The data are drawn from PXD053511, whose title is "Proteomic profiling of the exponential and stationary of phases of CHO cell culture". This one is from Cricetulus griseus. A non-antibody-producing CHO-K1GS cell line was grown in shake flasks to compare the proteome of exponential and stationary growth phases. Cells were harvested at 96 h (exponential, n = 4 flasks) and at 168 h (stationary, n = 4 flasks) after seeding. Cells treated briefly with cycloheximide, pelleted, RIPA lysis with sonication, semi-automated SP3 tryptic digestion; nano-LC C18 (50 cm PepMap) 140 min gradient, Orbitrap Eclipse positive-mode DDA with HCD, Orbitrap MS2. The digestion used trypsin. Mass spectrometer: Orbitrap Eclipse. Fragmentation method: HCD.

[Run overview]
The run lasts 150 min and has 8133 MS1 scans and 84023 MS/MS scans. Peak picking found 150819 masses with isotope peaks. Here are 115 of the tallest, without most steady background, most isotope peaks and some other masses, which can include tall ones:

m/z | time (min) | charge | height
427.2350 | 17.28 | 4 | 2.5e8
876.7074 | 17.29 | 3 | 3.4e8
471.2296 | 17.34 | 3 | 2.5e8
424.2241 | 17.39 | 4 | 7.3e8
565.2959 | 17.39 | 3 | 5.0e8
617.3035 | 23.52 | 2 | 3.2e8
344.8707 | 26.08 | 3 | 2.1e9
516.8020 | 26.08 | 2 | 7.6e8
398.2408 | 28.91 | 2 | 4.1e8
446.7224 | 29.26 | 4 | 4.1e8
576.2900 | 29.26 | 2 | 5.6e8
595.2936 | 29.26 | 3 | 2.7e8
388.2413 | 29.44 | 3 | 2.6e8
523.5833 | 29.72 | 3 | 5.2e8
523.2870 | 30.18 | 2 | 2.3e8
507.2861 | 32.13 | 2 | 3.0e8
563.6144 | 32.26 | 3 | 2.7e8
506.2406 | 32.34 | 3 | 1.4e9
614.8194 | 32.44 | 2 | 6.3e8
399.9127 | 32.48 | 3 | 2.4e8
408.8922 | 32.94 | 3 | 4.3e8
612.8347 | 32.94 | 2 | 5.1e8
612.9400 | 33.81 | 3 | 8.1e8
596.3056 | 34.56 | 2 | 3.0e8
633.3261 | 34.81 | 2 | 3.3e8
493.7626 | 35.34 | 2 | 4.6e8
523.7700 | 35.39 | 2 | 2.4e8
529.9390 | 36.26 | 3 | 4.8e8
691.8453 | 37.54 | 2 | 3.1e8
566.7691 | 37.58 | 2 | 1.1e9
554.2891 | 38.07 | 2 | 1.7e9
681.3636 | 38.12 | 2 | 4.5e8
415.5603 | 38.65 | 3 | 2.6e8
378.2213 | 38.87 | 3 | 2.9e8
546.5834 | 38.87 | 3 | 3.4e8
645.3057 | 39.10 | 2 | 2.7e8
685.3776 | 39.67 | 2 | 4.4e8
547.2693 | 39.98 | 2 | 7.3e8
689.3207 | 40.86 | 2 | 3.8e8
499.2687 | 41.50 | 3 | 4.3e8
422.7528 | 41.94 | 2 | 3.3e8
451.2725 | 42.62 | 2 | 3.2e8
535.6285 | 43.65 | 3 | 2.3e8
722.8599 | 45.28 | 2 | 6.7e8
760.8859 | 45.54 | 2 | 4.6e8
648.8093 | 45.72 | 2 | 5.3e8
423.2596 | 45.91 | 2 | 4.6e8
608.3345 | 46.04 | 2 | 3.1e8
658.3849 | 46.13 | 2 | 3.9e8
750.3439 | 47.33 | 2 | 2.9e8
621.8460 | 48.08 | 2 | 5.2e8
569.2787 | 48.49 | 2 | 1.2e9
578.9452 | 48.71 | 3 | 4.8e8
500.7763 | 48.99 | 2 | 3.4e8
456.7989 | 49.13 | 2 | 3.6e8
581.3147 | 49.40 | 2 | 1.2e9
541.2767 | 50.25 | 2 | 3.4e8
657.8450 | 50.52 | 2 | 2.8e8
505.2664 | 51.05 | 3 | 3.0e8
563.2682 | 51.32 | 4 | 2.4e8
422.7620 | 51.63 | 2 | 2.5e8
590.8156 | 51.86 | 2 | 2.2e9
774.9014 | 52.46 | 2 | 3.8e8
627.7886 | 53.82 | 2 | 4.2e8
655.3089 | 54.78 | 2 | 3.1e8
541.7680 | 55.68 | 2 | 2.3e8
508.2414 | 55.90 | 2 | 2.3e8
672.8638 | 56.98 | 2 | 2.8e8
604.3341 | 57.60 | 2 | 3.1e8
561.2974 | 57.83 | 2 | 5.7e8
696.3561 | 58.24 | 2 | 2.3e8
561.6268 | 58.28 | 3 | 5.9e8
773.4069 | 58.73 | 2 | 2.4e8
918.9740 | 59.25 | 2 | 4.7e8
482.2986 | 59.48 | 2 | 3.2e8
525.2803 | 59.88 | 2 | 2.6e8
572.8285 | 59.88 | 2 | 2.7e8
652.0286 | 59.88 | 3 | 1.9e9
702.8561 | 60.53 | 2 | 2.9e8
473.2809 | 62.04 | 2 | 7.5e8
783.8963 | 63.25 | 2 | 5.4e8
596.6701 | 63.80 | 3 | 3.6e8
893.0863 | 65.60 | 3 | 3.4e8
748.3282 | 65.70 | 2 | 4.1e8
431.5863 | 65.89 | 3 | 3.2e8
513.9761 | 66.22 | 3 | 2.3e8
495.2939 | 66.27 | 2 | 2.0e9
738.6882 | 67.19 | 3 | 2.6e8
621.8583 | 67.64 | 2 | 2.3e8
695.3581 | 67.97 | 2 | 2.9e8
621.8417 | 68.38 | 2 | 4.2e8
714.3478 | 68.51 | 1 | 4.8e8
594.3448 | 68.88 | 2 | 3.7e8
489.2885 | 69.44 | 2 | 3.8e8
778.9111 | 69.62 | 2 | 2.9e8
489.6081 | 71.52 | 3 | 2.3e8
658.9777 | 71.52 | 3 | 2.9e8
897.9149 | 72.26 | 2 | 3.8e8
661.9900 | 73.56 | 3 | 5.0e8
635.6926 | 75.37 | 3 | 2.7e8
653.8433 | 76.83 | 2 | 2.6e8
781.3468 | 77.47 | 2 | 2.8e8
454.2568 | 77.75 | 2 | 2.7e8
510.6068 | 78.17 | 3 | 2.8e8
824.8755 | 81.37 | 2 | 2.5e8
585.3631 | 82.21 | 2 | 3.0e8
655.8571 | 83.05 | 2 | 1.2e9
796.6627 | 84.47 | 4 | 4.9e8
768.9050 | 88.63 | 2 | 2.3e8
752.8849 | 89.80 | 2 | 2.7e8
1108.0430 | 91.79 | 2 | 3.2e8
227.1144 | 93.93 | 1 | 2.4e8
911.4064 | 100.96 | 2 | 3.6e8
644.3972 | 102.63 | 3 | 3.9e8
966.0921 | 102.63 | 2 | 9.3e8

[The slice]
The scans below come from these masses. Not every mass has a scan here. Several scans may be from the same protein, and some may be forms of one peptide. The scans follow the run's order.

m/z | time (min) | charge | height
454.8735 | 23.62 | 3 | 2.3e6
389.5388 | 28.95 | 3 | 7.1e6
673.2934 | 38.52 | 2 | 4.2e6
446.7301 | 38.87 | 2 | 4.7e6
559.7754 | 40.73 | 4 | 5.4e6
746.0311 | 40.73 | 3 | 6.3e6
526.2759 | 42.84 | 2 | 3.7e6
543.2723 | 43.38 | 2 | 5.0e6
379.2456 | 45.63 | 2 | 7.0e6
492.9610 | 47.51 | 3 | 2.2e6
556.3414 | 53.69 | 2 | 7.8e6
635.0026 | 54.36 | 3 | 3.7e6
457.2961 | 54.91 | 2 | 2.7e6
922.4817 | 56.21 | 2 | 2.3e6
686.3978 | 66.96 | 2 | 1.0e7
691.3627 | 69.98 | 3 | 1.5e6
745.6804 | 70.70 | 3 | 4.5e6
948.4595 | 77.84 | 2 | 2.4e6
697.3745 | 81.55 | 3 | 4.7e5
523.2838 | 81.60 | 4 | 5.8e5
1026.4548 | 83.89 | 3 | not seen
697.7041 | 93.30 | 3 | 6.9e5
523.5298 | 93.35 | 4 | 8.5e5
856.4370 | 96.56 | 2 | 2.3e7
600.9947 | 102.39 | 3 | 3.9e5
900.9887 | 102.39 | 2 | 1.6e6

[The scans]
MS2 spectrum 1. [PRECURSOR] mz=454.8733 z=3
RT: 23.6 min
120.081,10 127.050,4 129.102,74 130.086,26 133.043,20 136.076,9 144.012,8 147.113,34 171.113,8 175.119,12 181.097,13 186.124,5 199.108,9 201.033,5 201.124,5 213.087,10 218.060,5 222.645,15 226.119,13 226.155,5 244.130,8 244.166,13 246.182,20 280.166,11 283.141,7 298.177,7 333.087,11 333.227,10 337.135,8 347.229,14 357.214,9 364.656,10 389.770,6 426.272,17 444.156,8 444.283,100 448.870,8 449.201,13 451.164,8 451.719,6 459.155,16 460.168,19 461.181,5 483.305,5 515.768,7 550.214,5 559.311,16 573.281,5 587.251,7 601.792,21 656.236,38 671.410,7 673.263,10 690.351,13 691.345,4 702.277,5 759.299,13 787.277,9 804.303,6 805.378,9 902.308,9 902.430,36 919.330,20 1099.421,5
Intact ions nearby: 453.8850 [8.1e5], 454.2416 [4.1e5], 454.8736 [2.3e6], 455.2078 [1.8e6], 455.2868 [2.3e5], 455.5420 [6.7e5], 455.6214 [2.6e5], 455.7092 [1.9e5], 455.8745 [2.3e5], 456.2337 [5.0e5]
ID: C(cam)GDKPDMDPTVK
Match probability: 0.99
Protein: Elongator complex protein 1 (Elp1, G3H9F5)
Explained peaks:
129.102  y1-H2O+
130.086  y1-NH3+
133.043  a1+
147.113  y1+
171.113  internal PT-CO
181.097  internal PT-H2O
199.108  internal PT
201.124  internal TV
213.087  internal PD
218.060  b2+
222.645  y4++
226.155  internal KP
244.130  internal DK
246.182  y2+
280.166  internal PTV-H2O
298.177  internal PTV
333.087  b3+
337.135  b6++
347.229  y3+
426.272  y4-H2O+
444.156  b4-NH3+
444.283  y4+
448.870  parent-H2O+++
449.201  parent-NH3+++
451.164  b8-H2O++
451.719  y8++
459.155  internal PDMD
460.168  b8++
461.181  b4+
515.768  y9++
550.214  b10-H2O++
559.311  y5+
573.281  y10++
601.792  y11++
656.236  b6-NH3+
673.263  b6+
690.351  y6+
787.277  b7-NH3+
804.303  b7+
805.378  y7+
902.308  b8-NH3+
902.430  y8+
919.330  b8+
1099.421  b10-H2O+

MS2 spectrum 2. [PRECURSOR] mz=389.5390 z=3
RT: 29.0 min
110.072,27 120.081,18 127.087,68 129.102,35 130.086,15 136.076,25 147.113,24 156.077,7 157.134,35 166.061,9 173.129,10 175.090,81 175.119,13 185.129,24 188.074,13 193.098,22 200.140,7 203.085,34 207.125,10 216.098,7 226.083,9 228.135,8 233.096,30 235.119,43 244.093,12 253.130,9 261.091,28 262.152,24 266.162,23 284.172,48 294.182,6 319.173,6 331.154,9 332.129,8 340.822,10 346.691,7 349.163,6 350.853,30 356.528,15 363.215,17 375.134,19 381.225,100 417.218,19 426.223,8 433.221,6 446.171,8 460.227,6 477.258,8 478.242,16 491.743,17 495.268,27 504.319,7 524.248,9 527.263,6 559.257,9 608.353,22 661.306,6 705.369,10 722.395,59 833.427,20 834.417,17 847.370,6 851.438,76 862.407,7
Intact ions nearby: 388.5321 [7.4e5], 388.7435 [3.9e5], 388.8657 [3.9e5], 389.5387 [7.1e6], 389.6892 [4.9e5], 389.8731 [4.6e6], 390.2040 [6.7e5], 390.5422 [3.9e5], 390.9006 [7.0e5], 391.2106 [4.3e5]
ID: IAMENINPHK
Match probability: 0.99
Protein: Elongator complex protein 1 (Elp1, G3H9F5)
Explained peaks:
110.072  imm(H)
129.102  y1-H2O+
130.086  y1-NH3+
147.113  y1+
157.134  a2+
175.090  internal AM-CO
185.129  b2+
200.140  internal NI-CO
203.085  internal AM
207.125  internal PH-CO
216.098  internal EN-CO
226.083  internal EN-H2O
228.135  internal NI
233.096  internal ME-CO
235.119  internal PH
244.093  internal EN
261.091  internal ME
266.162  y2-H2O+
284.172  y2+
332.129  internal AME
349.163  internal NPH
363.215  y3-H2O+
375.134  internal MEN
381.225  y3+
417.218  y7-H2O++
426.223  y7++
446.171  internal AMEN
477.258  y4-H2O+
478.242  y4-NH3+
491.743  y8++
495.268  y4+
527.263  y9++
559.257  b5+
608.353  y5+
705.369  y6-NH3+
722.395  y6+
833.427  y7-H2O+
834.417  y7-NH3+
851.438  y7+

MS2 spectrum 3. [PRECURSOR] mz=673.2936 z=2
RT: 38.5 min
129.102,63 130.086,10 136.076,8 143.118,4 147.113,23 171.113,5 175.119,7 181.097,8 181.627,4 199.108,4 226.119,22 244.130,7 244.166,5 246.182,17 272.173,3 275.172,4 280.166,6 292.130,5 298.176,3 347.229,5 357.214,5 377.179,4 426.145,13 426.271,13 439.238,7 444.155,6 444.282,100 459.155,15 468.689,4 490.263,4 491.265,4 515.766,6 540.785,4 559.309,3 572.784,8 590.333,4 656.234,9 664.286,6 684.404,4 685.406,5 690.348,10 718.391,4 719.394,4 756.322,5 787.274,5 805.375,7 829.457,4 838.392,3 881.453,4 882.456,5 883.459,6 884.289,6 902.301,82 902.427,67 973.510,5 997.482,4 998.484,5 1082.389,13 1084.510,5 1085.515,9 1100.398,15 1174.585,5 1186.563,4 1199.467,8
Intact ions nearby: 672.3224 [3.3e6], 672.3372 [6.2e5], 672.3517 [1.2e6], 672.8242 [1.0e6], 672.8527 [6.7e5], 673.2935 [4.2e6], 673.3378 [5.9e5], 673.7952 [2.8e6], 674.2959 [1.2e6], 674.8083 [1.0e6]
Compared with scan 1, the neutral mass is about 17.03 Da lighter. Recurring here: scan 1's y2+, y3+, y4+, y5+, y6+, y7+, y8+ and y9++. Shifted by that mass: scan 1's b4+ to 444.155, b6+ to 656.234, b7+ to 787.274, b8+ to 902.301.
ID: C(pyrocam)GDKPDMDPTVK
Match probability: 0.70
Protein: Elongator complex protein 1 (Elp1, G3H9F5), if the peptide is right
Explained peaks:
129.102  y1-H2O+
130.086  y1-NH3+
147.113  y1+
171.113  internal PT-CO
181.097  internal PT-H2O
199.108  internal PT
244.130  internal DK
246.182  y2+
280.166  internal PTV-H2O
298.176  internal PTV
347.229  y3+
426.145  b4-H2O+
426.271  y4-H2O+
444.155  b4+
444.282  y4+
459.155  internal PDMD
515.766  y9++
559.309  y5+
656.234  b6+
664.286  parent-H2O++
690.348  y6+
787.274  b7+
805.375  y7+
884.289  b8-H2O+
902.301  b8+
902.427  y8+
1082.389  b10-H2O+
1100.398  b10+
1199.467  b11+

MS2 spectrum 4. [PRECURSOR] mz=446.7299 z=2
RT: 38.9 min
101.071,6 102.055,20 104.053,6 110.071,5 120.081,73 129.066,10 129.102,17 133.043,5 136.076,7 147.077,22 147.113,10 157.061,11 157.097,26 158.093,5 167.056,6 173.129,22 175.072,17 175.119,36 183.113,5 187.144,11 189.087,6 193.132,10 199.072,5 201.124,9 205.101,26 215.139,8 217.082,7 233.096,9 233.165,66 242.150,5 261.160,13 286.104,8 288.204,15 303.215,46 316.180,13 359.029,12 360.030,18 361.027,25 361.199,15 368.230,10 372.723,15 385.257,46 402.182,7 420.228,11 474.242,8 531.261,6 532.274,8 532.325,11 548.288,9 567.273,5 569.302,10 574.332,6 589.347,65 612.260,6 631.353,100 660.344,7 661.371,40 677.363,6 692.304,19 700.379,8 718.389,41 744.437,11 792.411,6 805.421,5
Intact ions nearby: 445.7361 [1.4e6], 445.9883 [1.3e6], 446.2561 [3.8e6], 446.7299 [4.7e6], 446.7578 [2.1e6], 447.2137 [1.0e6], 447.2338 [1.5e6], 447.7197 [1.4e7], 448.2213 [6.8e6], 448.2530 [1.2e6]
ID: SSEGFPIR
Match probability: 0.99
Protein: Elongator complex protein 1 (Elp1, G3H9F5)
Explained peaks:
102.055  imm(E)
120.081  imm(F)
147.077  a2+
157.061  b2-H2O+
158.093  y1-NH3+
175.072  b2+
175.119  y1+
286.104  b3-H2O+
288.204  y2+
368.230  y3-NH3+
385.257  y3+
532.325  y4+
589.347  y5+
700.379  y6-H2O+
718.389  y6+
805.421  y7+
Another precursor seems to contribute: TMLQC(cam)LK [z=2] - y1+ 147.113, b2+ 233.096, y3+ 420.228, b4+ 474.242, y4+ 548.288, y5+ 661.371, y6+ 792.411

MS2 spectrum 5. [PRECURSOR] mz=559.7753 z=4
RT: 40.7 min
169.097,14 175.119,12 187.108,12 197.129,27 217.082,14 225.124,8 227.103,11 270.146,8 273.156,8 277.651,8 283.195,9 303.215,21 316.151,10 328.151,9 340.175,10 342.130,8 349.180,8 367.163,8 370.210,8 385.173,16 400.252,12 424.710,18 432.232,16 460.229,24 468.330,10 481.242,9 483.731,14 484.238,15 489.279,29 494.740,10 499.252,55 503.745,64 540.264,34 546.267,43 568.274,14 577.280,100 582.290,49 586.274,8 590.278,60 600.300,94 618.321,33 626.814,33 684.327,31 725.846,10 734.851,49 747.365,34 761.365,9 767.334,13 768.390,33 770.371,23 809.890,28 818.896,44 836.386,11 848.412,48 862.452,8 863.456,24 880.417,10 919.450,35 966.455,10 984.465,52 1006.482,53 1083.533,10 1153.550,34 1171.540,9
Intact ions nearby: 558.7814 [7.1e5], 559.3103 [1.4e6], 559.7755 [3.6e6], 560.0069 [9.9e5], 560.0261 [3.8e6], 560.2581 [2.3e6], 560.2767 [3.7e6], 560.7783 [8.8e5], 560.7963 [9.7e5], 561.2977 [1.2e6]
ID: KGSPETPATDVFSATEEGEKR
Match probability: 0.99
Protein: 26S proteasome non-ATPase regulatory subunit 12 (Psmd12, A0A9J7GC45)
Explained peaks:
169.097  b2-NH3+
175.119  y1+
217.082  internal TD
227.103  internal PE
270.146  internal TPA
273.156  b3+
303.215  y2+
316.151  internal TDV
328.151  internal PET
340.175  b7-H2O++
349.180  b7++
370.210  b4+
385.173  internal PATD
424.710  y7++
460.229  y8++
481.242  b5-H2O+
483.731  b10-H2O++
484.238  internal PATDV
489.279  y4+
494.740  y9-H2O++
499.252  b5+
503.745  y9++
546.267  y15+++
568.274  y10-H2O++
577.280  y10++
582.290  b6-H2O+
600.300  b6+
618.321  y5+
626.814  y11++
684.327  y12++
725.846  y13-H2O++
734.851  y13++
747.365  y6+
761.365  y14-H2O++
768.390  b8+
770.371  y14++
809.890  b16++
818.896  y15++
848.412  y7+
919.450  y8+
966.455  b10-H2O+
984.465  b10+
1006.482  y9+
1083.533  b11+
1153.550  y10+

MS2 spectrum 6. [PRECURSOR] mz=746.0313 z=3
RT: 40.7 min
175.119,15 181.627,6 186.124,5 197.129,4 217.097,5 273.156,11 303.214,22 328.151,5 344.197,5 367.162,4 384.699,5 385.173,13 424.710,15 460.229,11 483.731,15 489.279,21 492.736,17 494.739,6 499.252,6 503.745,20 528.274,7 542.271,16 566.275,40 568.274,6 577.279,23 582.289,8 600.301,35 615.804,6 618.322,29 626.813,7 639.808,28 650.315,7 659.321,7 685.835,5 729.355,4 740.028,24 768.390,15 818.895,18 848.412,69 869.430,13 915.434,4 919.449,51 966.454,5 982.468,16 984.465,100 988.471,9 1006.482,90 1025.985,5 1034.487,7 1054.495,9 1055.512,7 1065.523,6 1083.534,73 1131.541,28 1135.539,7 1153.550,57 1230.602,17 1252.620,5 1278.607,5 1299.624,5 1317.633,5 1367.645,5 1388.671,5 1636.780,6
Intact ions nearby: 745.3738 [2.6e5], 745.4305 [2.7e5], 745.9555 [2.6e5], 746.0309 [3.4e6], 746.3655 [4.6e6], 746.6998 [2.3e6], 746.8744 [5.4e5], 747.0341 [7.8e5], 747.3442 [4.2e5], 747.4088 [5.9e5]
The same neutral mass as scan 5, in a different charge state and at about the same time. The peaks in common include that scan's y8+, y8++, y9+, y9++, y10+, y10++, y11++ and y15++.
ID: KGSPETPATDVFSATEEGEKR
Match probability: 0.99
Protein: 26S proteasome non-ATPase regulatory subunit 12 (Psmd12, A0A9J7GC45)
Explained peaks:
175.119  y1+
186.124  b2+
273.156  b3+
303.214  y2+
328.151  internal PET
384.699  b8++
385.173  internal PATD
424.710  y7++
460.229  y8++
483.731  b10-H2O++
489.279  y4+
492.736  b10++
494.739  y9-H2O++
499.252  b5+
503.745  y9++
542.271  b11++
568.274  y10-H2O++
577.279  y10++
582.289  b6-H2O+
600.301  b6+
615.804  b12++
618.322  y5+
626.813  y11++
650.315  b13-H2O++
659.321  b13++
685.835  b14-H2O++
729.355  y6-H2O+
740.028  parent-H2O+++
768.390  b8+
818.895  y15++
848.412  y7+
869.430  b9+
919.449  y8+
966.454  b10-H2O+
982.468  y18++
984.465  b10+
988.471  y9-H2O+
1006.482  y9+
1025.985  y19++
1054.495  y20++
1065.523  b11-H2O+
1083.534  b11+
1135.539  y10-H2O+
1153.550  y10+
1230.602  b12+
1252.620  y11+
1299.624  b13-H2O+
1317.633  b13+
1367.645  y12+
1388.671  b14+
1636.780  y15+

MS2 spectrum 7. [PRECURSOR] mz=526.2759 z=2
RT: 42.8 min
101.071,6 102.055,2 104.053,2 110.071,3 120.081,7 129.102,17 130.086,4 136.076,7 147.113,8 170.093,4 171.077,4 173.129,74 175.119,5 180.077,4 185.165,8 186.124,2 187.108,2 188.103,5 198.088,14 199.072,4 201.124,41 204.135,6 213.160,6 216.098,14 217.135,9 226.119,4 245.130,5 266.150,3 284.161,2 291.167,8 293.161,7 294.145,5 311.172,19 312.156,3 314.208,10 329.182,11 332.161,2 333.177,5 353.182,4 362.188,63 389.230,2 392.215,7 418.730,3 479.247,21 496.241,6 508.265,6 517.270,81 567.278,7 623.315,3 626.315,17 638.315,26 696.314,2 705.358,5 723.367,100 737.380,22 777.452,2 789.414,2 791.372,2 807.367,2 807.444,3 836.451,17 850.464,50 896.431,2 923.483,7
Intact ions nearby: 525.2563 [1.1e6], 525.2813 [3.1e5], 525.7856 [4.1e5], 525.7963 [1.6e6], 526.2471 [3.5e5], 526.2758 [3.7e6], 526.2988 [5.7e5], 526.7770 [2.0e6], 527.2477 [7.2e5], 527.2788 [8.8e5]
ID: QSLPFSTSGK
Match probability: 0.99
Protein: Elongator complex protein 1 (Elp1, G3H9F5)
Explained peaks:
101.071  a1+
120.081  imm(F)
129.102  y1-H2O+
130.086  y1-NH3+
147.113  y1+
173.129  internal SL-CO
186.124  y2-H2O+
187.108  y2-NH3+
188.103  a2+
198.088  b2-H2O+
199.072  b2-NH3+
201.124  internal SL
204.135  y2+
216.098  b2+
217.135  internal PF-CO
245.130  internal PF
291.167  y3+
311.172  b3-H2O+
312.156  b3-NH3+
329.182  b3+
332.161  internal PFS
353.182  y7-H2O++
362.188  y7++
392.215  y4+
418.730  y8++
479.247  y5+
517.270  parent-H2O++
626.315  y6+
705.358  y7-H2O+
723.367  y7+
836.451  y8+
923.483  y9+

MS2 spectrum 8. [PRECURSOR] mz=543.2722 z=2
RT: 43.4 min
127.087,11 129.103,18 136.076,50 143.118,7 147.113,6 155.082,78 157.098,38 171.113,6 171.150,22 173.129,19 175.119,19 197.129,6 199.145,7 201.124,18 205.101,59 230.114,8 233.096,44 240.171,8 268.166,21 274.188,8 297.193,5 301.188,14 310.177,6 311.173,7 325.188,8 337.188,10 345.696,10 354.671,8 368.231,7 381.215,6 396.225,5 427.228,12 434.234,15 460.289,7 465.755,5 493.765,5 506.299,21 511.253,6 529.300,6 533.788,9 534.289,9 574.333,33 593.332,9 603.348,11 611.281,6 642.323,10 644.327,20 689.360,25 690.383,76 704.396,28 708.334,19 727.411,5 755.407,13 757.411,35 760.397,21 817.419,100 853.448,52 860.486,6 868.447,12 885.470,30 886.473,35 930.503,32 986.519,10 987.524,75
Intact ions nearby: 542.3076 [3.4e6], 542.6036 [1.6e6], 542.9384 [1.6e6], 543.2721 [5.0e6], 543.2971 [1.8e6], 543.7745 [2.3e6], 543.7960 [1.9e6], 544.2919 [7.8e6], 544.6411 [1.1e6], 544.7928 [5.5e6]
ID: TMYPSPVYK
Match probability: 0.99
Protein: Elongator complex protein 1 (Elp1, G3H9F5)
Explained peaks:
129.103  y1-H2O+
136.076  imm(Y)
147.113  y1+
205.101  a2+
233.096  b2+
310.177  y2+
345.696  y6++
381.215  internal PSPV
427.228  y7++
506.299  y4+
593.332  y5+
690.383  y6+
853.448  y7+
Another precursor seems to contribute: VTQLDLDGPK [z=2] - b2+ 201.124, y3+ 301.188, y5+ 529.300, y6+ 644.327, y7+ 757.411, y8+ 885.470, y9+ 986.519

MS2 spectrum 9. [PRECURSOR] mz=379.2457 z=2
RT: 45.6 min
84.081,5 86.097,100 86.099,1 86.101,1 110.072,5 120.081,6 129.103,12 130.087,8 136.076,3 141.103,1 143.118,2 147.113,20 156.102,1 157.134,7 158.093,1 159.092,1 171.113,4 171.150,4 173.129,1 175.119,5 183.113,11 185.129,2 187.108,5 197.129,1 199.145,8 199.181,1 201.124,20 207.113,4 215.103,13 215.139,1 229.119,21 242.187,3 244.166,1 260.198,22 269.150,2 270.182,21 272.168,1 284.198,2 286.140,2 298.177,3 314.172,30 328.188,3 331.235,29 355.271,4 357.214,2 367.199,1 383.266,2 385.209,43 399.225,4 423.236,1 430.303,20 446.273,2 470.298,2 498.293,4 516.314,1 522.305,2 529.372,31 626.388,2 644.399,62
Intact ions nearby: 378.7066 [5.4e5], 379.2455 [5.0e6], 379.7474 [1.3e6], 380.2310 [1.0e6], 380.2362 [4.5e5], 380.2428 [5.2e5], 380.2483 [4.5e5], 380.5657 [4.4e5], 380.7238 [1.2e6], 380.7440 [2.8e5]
ID: IDVVAIK
Match probability: 0.99
Protein: KRR1 small subunit processome component (Krr1, A0A8C2QDP6)
Explained peaks:
84.081  imm(K-NH3)
86.097  imm(L/I)
129.103  y1-H2O+
130.087  y1-NH3+
143.118  internal VA-CO
147.113  y1+
157.134  internal AI-CO
171.113  internal VA
171.150  internal VV-CO
185.129  internal AI
187.108  internal DV-CO
199.145  internal VV
201.124  a2+
215.103  internal DV
229.119  b2+
242.187  y2-H2O+
260.198  y2+
270.182  internal VVA
284.198  internal VAI
314.172  internal DVV
328.188  b3+
331.235  y3+
383.266  internal VVAI
385.209  internal DVVA
430.303  y4+
470.298  a5+
498.293  b5+
529.372  y5+
626.388  y6-H2O+
644.399  y6+

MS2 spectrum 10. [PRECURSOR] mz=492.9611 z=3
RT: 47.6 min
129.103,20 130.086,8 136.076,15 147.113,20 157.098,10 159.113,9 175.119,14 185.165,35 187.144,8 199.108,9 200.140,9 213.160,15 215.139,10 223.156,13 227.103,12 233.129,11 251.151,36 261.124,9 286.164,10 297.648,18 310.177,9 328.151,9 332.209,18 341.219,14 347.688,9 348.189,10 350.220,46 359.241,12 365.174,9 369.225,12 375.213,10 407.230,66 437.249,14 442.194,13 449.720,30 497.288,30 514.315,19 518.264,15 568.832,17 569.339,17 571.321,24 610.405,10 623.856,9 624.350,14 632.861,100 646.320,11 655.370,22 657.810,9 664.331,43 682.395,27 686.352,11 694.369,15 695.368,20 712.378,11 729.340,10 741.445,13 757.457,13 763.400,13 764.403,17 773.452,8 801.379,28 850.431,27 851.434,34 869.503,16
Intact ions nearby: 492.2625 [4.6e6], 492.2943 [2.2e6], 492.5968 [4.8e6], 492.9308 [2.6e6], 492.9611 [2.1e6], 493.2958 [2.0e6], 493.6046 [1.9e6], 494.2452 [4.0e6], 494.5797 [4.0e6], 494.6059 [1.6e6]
ID: LVQQRPALPDLAR
Match probability: 0.99
Protein: HEAT repeat-containing protein 3 (Heatr3, A0A8C2N3W2)
Explained peaks:
175.119  y1+
185.165  a2+
213.160  b2+
286.164  y5++
341.219  b3+
359.241  y3+
568.832  y10++
569.339  y10++ isotope
571.321  y5+
623.856  y11-H2O++
624.350  y11-NH3++
632.861  y11++
682.395  y12++
Another precursor seems to contribute: HLVFQSVEQPYK [z=3] - y1+ 147.113, b2+ 251.151, y2+ 310.177, b3+ 350.220, y3+ 407.230, b4+ 497.288, y5+ 664.331, b6+ 712.378, y6+ 763.400, y7+ 850.431

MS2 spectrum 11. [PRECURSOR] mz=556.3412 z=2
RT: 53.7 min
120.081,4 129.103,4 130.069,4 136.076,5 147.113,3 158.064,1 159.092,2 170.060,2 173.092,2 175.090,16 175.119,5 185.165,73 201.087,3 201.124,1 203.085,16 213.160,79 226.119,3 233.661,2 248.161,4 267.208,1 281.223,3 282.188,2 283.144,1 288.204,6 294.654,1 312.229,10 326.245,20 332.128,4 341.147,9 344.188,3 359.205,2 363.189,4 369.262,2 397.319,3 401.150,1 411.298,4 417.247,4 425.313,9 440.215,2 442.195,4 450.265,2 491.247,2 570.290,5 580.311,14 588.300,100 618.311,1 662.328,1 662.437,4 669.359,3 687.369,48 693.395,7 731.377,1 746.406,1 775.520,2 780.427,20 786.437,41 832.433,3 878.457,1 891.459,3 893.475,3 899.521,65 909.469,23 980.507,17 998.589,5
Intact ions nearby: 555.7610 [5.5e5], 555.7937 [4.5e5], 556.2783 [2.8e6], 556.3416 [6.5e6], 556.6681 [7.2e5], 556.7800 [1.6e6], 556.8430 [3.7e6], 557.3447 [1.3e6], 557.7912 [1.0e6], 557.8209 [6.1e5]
ID: IVIVVPQDTK
Match probability: 0.99
Protein: Elongator complex protein 1 (Elp1, G3H9F5)
Explained peaks:
129.103  y1-H2O+
147.113  y1+
185.165  a2+
213.160  b2+
226.119  internal PQ
248.161  y2+
294.654  y5++
312.229  internal VIV
326.245  b3+
341.147  internal PQD
344.188  y6++
363.189  y3+
397.319  a4+
411.298  internal VIVV
425.313  b4+
440.215  internal VPQD
442.195  internal PQDT
450.265  y8++
491.247  y4+
570.290  y5-H2O+
588.300  y5+
669.359  y6-H2O+
687.369  y6+
786.437  y7+
899.521  y8+
998.589  y9+
Another precursor seems to contribute: MAESLYEIR [z=2] - y1+ 175.119, b2+ 203.085, y2+ 288.204, b3+ 332.128, y3+ 417.247, y4+ 580.311, y5+ 693.395, y6+ 780.427, y7+ 909.469, y8+ 980.507

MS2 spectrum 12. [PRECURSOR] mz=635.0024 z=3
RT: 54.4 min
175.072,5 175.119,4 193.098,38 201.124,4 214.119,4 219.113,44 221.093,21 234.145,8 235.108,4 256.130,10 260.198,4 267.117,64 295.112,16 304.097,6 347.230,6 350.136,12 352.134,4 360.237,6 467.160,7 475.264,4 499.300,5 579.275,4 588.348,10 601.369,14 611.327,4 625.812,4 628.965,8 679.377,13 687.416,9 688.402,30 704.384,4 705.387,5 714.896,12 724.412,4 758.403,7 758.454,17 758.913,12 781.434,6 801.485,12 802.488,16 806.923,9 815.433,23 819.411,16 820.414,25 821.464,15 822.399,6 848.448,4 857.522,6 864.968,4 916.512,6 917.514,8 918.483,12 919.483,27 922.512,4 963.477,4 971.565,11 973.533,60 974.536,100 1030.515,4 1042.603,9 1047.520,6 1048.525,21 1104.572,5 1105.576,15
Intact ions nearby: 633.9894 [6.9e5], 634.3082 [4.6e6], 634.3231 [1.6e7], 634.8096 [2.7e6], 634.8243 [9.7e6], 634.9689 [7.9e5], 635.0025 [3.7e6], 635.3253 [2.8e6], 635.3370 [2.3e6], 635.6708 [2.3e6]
ID: SSVNSASDLANVAVIDGKR
Match probability: 0.99
Protein: Elongator complex protein 1 (Elp1, G3H9F5)
Explained peaks:
175.072  b2+
175.119  y1+
256.130  b3-H2O+
360.237  y3+
475.264  y4+
588.348  y5+
679.377  y13++
687.416  y6+
714.896  y14++
758.454  y7+
806.923  y16-NH3++
815.433  y16++
857.522  y8+
864.968  y17++
971.565  y9+
1042.603  y10+
Another precursor seems to contribute: YMGDLSGGQVLK [z=2] - y2+ 260.198, b2+ 295.112, b3+ 352.134, b4+ 467.160, y6+ 601.369, y7+ 688.402, y8+ 801.485, y9+ 916.512, y10+ 973.533, y11+ 1104.572

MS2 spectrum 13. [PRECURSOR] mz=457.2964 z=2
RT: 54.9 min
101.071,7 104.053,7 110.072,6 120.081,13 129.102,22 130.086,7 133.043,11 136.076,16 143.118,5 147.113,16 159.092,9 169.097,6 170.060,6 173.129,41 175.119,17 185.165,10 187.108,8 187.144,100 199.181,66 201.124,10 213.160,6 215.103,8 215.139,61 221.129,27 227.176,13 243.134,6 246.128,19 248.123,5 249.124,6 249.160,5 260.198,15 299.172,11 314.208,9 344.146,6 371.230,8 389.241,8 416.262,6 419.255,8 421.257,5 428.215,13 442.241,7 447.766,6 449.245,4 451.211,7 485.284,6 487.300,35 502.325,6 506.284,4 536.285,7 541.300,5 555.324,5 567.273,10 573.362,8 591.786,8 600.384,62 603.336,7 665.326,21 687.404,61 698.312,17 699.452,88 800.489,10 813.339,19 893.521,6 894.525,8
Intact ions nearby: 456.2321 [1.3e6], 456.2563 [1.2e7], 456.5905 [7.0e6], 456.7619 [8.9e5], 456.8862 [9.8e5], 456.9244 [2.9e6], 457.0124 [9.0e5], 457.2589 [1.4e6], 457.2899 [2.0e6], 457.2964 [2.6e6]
ID: TLVLAQIR
Match probability: 0.99
Protein: Elongator complex protein 1 (Elp1, G3H9F5)
Explained peaks:
101.071  imm(Q)
175.119  y1+
187.144  a2+
215.139  b2+
314.208  b3+
416.262  y3+
487.300  y4+
600.384  y5+
699.452  y6+

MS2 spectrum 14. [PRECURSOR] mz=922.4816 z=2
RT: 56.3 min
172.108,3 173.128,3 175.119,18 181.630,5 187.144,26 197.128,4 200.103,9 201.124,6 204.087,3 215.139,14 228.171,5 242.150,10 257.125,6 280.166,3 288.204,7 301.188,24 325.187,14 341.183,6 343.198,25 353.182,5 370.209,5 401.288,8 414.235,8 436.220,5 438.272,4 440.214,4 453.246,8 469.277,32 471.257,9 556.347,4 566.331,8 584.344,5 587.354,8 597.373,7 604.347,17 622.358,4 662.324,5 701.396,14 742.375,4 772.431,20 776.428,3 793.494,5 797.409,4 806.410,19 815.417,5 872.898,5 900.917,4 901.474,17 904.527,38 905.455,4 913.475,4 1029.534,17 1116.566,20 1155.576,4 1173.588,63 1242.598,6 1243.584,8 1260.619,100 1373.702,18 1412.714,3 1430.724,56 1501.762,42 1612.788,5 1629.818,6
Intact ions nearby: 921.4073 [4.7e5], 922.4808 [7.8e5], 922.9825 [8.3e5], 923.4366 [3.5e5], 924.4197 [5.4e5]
ID: TLQAGLSGSQEANGEILR
Match probability: 0.99
Protein: Elongator complex protein 1 (Elp1, G3H9F5)
Explained peaks:
172.108  internal QA-CO
173.128  internal LS-CO
175.119  y1+
187.144  a2+
197.128  b2-H2O+
200.103  internal QA
201.124  internal LS
215.139  b2+
242.150  internal LQ
257.125  internal QAG
288.204  y2+
325.187  b3-H2O+
343.198  b3+
370.209  internal LQAG
401.288  y3+
414.235  b4+
453.246  b5-H2O+
471.257  b5+
556.347  a6+
566.331  b6-H2O+
584.344  b6+
587.354  y5+
701.396  y6+
742.375  y15-H2O++
772.431  y7+
797.409  b9-H2O+
806.410  y16-H2O++
901.474  y8+
913.475  parent-H2O++
1029.534  y9+
1116.566  y10+
1155.576  y11-H2O+
1173.588  y11+
1242.598  y12-H2O+
1243.584  y12-NH3+
1260.619  y12+
1373.702  y13+
1412.714  y14-H2O+
1430.724  y14+
1501.762  y15+
1612.788  y16-NH3+
1629.818  y16+

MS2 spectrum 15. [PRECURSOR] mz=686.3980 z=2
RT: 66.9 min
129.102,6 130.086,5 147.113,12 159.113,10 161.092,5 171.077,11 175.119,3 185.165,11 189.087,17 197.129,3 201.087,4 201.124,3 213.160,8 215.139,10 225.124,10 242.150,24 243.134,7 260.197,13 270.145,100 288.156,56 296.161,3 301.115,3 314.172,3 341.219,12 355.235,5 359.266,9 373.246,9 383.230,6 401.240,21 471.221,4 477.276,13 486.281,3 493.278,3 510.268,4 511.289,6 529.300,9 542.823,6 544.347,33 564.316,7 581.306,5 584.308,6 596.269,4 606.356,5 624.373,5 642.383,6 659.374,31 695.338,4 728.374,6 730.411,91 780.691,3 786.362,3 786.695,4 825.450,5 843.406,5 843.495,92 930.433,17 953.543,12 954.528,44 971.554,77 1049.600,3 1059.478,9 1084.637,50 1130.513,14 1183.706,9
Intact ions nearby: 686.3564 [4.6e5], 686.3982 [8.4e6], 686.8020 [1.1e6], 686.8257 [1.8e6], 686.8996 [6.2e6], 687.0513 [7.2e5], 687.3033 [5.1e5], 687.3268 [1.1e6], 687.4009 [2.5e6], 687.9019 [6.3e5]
ID: STVIQLADGQVLK
Match probability: 0.99
Protein: Elongator complex protein 1 (Elp1, G3H9F5)
Explained peaks:
129.102  y1-H2O+
130.086  y1-NH3+
147.113  y1+
161.092  a2+
171.077  b2-H2O+
185.165  internal VI-CO
189.087  b2+
201.124  internal TV
213.160  internal VI
242.150  internal IQ
260.197  y2+
270.145  b3-H2O+
288.156  b3+
301.115  internal DGQ
341.219  internal VIQ
355.235  internal IQL
359.266  y3+
373.246  a4+
383.230  b4-H2O+
401.240  b4+
477.276  y9-H2O++
486.281  y9++
511.289  b5-H2O+
529.300  b5+
542.823  y10++
544.347  y5+
624.373  b6-H2O+
642.383  b6+
659.374  y6+
730.411  y7+
843.495  y8+
953.543  y9-H2O+
954.528  y9-NH3+
971.554  y9+
1084.637  y10+
1183.706  y11+

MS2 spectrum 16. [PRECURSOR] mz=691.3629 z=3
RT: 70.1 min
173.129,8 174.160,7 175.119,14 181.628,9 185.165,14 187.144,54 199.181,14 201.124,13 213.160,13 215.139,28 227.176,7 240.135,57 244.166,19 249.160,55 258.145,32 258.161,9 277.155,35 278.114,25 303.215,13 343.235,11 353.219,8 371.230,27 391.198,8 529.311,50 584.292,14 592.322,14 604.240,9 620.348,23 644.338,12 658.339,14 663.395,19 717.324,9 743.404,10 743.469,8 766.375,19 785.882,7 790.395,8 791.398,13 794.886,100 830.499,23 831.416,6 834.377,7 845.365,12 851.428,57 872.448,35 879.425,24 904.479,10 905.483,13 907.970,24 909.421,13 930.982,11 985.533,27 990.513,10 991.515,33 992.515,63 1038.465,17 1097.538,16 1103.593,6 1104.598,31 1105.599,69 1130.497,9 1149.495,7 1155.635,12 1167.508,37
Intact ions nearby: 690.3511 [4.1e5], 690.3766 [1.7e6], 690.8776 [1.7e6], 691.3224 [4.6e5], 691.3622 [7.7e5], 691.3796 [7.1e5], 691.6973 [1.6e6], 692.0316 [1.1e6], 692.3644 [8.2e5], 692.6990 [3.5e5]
ID: GTVLIGSEC(cam)GLIEVDPEKR
Match probability: 0.99
Protein: Elongator complex protein 1 (Elp1, G3H9F5)
Explained peaks:
175.119  y1+
240.135  b3-H2O+
258.145  b3+
303.215  y2+
343.235  a4+
353.219  b4-H2O+
371.230  b4+
529.311  y4+
644.338  y5+
658.339  y11++
743.404  y6+
766.375  y13++
785.882  y14-H2O++
794.886  y14++
851.428  y15++
872.448  y7+
907.970  y16++
985.533  y8+
1155.635  y10+
Another precursor seems to contribute: DQQKDTEVEGLSATTLLPK [z=3] - y2+ 244.166, y7+ 743.469, y8+ 830.499, b7+ 845.365, b10+ 1130.497

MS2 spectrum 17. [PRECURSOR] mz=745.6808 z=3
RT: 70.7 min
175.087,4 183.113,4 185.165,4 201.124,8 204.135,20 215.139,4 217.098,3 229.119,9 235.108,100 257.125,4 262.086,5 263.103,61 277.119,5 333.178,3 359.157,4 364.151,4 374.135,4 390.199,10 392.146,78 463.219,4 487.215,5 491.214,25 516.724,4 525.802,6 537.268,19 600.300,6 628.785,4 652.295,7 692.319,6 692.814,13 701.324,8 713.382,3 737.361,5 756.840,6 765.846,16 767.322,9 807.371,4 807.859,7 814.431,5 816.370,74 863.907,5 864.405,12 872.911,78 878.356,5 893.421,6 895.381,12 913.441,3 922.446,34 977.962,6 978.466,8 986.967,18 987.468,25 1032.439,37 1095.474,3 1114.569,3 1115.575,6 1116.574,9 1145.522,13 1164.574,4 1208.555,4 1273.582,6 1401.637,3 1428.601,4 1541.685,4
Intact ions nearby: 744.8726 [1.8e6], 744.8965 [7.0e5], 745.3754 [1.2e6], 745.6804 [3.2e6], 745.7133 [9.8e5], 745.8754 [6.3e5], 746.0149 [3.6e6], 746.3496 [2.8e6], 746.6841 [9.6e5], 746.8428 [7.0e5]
ID: DFEVITEQQIHQDDFGEGK
Match probability: 0.99
Protein: Elongator complex protein 1 (Elp1, G3H9F5)
Explained peaks:
201.124  internal EV-CO
204.135  y2+
215.139  internal IT
229.119  internal EV
235.108  a2+
257.125  internal QQ
263.103  b2+
277.119  internal FE
333.178  y3+
359.157  internal TEQ
364.151  a3+
374.135  b3-H2O+
390.199  y4+
392.146  b3+
463.219  a4+
487.215  internal TEQQ
491.214  b4+
516.724  y9++
537.268  y5+
628.785  y11-NH3++
652.295  y6+
692.319  y12-H2O++
692.814  y12-NH3++
701.324  y12++
756.840  y13-H2O++
765.846  y13++
767.322  y7+
807.371  y14-H2O++
807.859  y14-NH3++
816.370  y14++
863.907  y15-H2O++
864.405  y15-NH3++
872.911  y15++
878.356  y8-NH3+
895.381  y8+
913.441  y16-H2O++
922.446  y16++
977.962  y17-H2O++
978.466  y17-H2O++ isotope
986.967  y17++
987.468  y17++ isotope
1032.439  y9+
1145.522  y10+
1273.582  y11+
1401.637  y12+

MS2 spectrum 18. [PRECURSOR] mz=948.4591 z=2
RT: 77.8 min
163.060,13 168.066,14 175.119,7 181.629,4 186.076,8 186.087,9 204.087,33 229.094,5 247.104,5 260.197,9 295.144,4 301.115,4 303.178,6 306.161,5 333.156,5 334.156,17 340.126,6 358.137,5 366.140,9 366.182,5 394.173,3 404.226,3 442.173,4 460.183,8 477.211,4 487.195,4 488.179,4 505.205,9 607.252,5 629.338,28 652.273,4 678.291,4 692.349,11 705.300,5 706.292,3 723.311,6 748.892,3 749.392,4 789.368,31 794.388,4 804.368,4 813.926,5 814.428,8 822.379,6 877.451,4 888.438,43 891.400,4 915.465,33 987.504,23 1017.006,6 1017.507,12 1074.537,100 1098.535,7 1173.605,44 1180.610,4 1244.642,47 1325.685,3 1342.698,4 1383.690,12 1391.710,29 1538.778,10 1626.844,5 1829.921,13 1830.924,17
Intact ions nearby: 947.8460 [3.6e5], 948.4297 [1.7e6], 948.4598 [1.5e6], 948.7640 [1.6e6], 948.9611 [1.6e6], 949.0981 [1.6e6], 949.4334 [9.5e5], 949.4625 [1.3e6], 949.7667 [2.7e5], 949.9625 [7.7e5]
ID: GDGQFFAVSVVC(cam)PQTGAR
Match probability: 0.99
Protein: Elongator complex protein 1 (Elp1, G3H9F5)
Explained peaks:
175.119  y1+
186.087  internal GQ
295.144  internal FF
301.115  internal DGQ
303.178  y3+
333.156  internal GQF
340.126  b4-H2O+
358.137  b4+
366.182  internal FFA
404.226  y4+
477.211  a5+
487.195  b5-H2O+
488.179  b5-NH3+
505.205  b5+
629.338  y6+
652.273  b6+
705.300  b7-H2O+
723.311  b7+
789.368  y7+
794.388  a8+
804.368  b8-H2O+
822.379  b8+
888.438  y8+
891.400  b9-H2O+
987.504  y9+
1074.537  y10+
1173.605  y11+
1244.642  y12+
1391.710  y13+
1538.778  y14+

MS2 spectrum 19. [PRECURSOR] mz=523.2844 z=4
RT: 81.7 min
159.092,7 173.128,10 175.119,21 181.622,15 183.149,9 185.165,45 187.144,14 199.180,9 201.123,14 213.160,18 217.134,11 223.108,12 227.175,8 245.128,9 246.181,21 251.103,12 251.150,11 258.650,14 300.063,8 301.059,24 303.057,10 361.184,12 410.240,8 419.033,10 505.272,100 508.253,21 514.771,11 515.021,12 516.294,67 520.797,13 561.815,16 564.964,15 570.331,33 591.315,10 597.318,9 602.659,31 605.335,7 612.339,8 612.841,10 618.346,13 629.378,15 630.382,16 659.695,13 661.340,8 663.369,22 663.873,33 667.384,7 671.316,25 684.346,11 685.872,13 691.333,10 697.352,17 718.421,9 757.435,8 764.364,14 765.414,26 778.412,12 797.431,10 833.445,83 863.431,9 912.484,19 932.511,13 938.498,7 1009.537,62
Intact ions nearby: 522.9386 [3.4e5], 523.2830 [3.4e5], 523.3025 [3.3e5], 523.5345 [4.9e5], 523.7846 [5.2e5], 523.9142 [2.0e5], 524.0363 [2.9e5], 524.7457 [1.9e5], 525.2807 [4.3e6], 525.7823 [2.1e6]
ID: NGLLHGQFTLPFFKDEVK
Match probability: 0.99
Protein: Elongator complex protein 1 (Elp1, G3H9F5)
Explained peaks:
246.181  y2+
505.272  y8++
561.815  y9++
564.964  y14+++
602.659  y15+++
612.339  y10++
612.841  y10++ isotope
618.346  y5+
685.872  y11++
764.364  internal PFFKDE
765.414  y6+
778.412  y13++
912.484  y7+
1009.537  y8+

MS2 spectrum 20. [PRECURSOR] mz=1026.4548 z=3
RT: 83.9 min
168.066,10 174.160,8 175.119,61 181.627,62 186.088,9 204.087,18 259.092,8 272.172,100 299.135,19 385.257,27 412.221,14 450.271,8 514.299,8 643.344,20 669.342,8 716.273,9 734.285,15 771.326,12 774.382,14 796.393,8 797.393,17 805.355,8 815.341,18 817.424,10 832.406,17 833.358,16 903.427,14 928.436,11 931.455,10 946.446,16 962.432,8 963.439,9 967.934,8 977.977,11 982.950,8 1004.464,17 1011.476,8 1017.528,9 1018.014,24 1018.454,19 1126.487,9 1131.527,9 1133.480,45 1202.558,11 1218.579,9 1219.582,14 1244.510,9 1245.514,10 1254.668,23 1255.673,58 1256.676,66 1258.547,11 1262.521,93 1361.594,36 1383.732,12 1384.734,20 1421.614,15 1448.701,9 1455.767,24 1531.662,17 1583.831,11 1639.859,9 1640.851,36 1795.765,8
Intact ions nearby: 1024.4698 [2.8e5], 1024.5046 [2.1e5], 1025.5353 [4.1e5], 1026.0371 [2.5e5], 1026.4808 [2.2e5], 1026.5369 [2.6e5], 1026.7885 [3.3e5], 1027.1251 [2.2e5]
ID: TASETEDVIANANGDDLVEDDEMEEIPR
Match probability: 0.99
Protein: HEAT repeat-containing protein 3 (Heatr3, A0A8C2N3W2)
Explained peaks:
175.119  y1+
186.088  internal AN
259.092  internal EE
272.172  y2+
385.257  y3+
514.299  y4+
643.344  y5+
716.273  b7-H2O+
734.285  b7+
774.382  y6+
805.355  a8+
815.341  b8-H2O+
833.358  b8+
903.427  y7+
928.436  b9-H2O+
946.446  b9+
1018.454  y8+
1131.527  b11+
1133.480  y9+
1202.558  b12+
1244.510  y10-H2O+
1245.514  y10-H2O+ isotope
1262.521  y10+
1361.594  y11+

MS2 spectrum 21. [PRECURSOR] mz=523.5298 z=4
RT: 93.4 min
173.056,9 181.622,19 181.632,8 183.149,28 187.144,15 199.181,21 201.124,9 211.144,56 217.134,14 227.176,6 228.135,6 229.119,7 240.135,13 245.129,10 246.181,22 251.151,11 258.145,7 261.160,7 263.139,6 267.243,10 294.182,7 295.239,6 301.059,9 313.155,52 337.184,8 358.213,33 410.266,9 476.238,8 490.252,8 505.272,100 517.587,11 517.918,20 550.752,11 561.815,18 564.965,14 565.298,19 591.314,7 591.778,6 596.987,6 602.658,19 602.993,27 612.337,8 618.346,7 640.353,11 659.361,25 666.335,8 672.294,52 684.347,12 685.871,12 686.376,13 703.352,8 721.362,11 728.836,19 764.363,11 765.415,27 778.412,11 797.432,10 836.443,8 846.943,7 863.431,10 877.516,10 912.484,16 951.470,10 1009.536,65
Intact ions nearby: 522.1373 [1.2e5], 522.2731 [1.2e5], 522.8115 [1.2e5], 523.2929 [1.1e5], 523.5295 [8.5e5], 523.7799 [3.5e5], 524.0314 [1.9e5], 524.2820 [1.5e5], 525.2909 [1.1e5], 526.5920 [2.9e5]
Compared with scan 19, the neutral mass is about 0.98 Da heavier. Recurring here: that scan's y8+, y8++, y9++, y10++, y11++, y13++, y14+++ and y15+++.
ID: N(deam)GLLHGQFTLPFFKDEVK
Match probability: 0.95
Protein: Elongator complex protein 1 (Elp1, G3H9F5)
Explained peaks:
173.056  b2+
183.149  internal LP-CO
199.181  internal LL-CO
201.124  internal EV-CO
211.144  internal LP
217.134  internal PF-CO
227.176  internal LL
229.119  internal EV
245.129  internal PF
246.181  y2+
251.151  internal LH
258.145  a3+
337.184  y8+++
358.213  internal LPF
476.238  b9-H2O++
490.252  y4+
505.272  y8++
561.815  y9++
564.965  y14+++
565.298  y14+++ isotope
602.658  y15+++
602.993  y15+++ isotope
612.337  y10++
618.346  y5+
640.353  y16+++
659.361  y17+++
685.871  y11++
686.376  y11++ isotope
703.352  b7-H2O+
721.362  b7+
764.363  internal PFFKDE
765.415  y6+
778.412  y13++
846.943  y14++
912.484  y7+
951.470  b9-H2O+
1009.536  y8+

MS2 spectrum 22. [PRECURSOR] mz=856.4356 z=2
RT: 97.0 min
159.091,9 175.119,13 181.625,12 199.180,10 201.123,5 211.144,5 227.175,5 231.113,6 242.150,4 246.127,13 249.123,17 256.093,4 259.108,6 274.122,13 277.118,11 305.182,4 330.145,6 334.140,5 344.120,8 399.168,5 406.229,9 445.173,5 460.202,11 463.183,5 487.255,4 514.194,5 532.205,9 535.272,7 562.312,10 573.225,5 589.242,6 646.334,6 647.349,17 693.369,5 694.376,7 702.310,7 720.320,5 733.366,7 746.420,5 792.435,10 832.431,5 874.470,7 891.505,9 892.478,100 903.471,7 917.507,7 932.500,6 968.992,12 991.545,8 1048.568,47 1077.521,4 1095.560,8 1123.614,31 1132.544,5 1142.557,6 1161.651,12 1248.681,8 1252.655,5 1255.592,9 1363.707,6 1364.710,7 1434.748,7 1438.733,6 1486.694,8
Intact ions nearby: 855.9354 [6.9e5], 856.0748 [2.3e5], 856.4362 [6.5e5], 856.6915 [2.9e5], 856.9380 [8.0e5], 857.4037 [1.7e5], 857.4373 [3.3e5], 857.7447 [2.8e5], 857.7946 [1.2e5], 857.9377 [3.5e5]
ID: EFADSLGVPFLETSAK at M+1
Match probability: 0.90
Protein: a variant or close relative of small monomeric GTPase (Rab1a, A0A3L7IMK5)
Explained peaks:
201.123  y2-NH3+
249.123  a2+
259.108  b2-H2O+
277.118  b2+
305.182  y3+
330.145  b3-H2O+
334.140  internal FAD
406.229  y4+
445.173  b4-H2O+
463.183  b4+
487.255  internal PFLE
532.205  b5-H2O+
535.272  y5+
702.310  b7-H2O+
720.320  b7+
874.470  y8-H2O+
892.478  y8+
991.545  y9+
1048.568  y10+
1161.651  y11+
1248.681  y12+
1363.707  y13+
1364.710  y13+ isotope
1434.748  y14+

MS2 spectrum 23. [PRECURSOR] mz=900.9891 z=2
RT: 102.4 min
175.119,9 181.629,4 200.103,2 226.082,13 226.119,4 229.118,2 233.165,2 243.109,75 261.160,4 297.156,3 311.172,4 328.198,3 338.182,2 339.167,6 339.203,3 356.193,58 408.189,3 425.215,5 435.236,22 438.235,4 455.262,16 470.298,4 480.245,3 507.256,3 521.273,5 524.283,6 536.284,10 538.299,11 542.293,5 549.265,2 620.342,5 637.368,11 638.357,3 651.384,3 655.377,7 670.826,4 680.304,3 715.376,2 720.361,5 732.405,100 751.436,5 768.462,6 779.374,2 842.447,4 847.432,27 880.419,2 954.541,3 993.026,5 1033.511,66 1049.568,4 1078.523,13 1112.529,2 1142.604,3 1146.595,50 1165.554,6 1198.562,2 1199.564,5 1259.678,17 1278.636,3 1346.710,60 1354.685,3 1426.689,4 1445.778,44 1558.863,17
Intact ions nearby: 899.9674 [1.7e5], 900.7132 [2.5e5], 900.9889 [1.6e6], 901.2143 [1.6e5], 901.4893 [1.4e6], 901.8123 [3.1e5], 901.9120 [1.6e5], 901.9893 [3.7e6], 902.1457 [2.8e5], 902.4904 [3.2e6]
ID: NQIVSLLWDPVTPYR
Match probability: 0.99
Protein: Elongator complex protein 1 (Elp1, G3H9F5)
Explained peaks:
175.119  y1+
226.082  b2-NH3+
243.109  b2+
328.198  a3+
338.182  y2+
339.167  b3-NH3+
356.193  b3+
435.236  y3+
438.235  b4-NH3+
455.262  b4+
524.283  b5-H2O+
536.284  y4+
542.293  b5+
637.368  b6-H2O+
638.357  b6-NH3+
655.377  b6+
715.376  y6-NH3+
732.405  y6+
751.436  b7-NH3+
768.462  b7+
847.432  y7+
954.541  b8+
1033.511  y8+
1146.595  y9+
1259.678  y10+
1346.710  y11+
1445.778  y12+
1558.863  y13+

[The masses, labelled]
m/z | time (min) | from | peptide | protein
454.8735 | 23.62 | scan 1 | C(cam)GDKPDMDPTVK | Elp1
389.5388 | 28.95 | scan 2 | IAMENINPHK | Elp1
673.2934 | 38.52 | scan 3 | C(pyrocam)GDKPDMDPTVK (uncertain) | Elp1, if the peptide is right
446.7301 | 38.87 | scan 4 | SSEGFPIR | Elp1
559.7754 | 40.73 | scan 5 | KGSPETPATDVFSATEEGEKR | Psmd12
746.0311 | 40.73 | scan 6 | KGSPETPATDVFSATEEGEKR | Psmd12
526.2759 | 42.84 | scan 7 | QSLPFSTSGK | Elp1
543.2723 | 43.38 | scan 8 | TMYPSPVYK | Elp1
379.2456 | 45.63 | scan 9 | IDVVAIK | Krr1
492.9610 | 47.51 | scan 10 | LVQQRPALPDLAR | Heatr3
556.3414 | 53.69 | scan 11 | IVIVVPQDTK | Elp1
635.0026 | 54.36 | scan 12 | SSVNSASDLANVAVIDGKR | Elp1
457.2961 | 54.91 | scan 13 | TLVLAQIR | Elp1
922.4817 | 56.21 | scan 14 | TLQAGLSGSQEANGEILR | Elp1
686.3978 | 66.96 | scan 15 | STVIQLADGQVLK | Elp1
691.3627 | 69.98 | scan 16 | GTVLIGSEC(cam)GLIEVDPEKR | Elp1
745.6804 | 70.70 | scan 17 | DFEVITEQQIHQDDFGEGK | Elp1
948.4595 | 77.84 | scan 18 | GDGQFFAVSVVC(cam)PQTGAR | Elp1
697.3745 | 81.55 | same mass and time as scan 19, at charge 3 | NGLLHGQFTLPFFKDEVK | Elp1
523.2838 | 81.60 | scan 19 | NGLLHGQFTLPFFKDEVK | Elp1
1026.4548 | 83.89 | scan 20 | TASETEDVIANANGDDLVEDDEMEEIPR | Heatr3
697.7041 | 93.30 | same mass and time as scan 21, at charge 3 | N(deam)GLLHGQFTLPFFKDEVK | Elp1
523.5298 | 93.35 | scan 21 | N(deam)GLLHGQFTLPFFKDEVK | Elp1
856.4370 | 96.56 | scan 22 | EFADSLGVPFLETSAK at M+1 | a variant or close relative of Rab1a
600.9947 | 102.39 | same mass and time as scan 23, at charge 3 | NQIVSLLWDPVTPYR | Elp1
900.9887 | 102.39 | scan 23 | NQIVSLLWDPVTPYR | Elp1

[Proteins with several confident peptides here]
- Scans 1, 2, 4, 7, 8, 11, 12, 13, 14, 15, 16, 17, 18, 19, 21 and 23: 15 peptides of Elongator complex protein 1 (Elp1, G3H9F5). These scans cover residues 31-49, 139-157, 202-219, 271-288, 334-358, 380-398, 453-464, 568-580, 595-602, 672-689, 697-706, 723-730, 795-803 and 825-834 of its 1331 residues. Scan 3 may belong here too.
- Scans 10 and 20: 2 peptides of HEAT repeat-containing protein 3 (Heatr3, A0A8C2N3W2). These scans cover residues 65-77 and 305-332 of its 680 residues.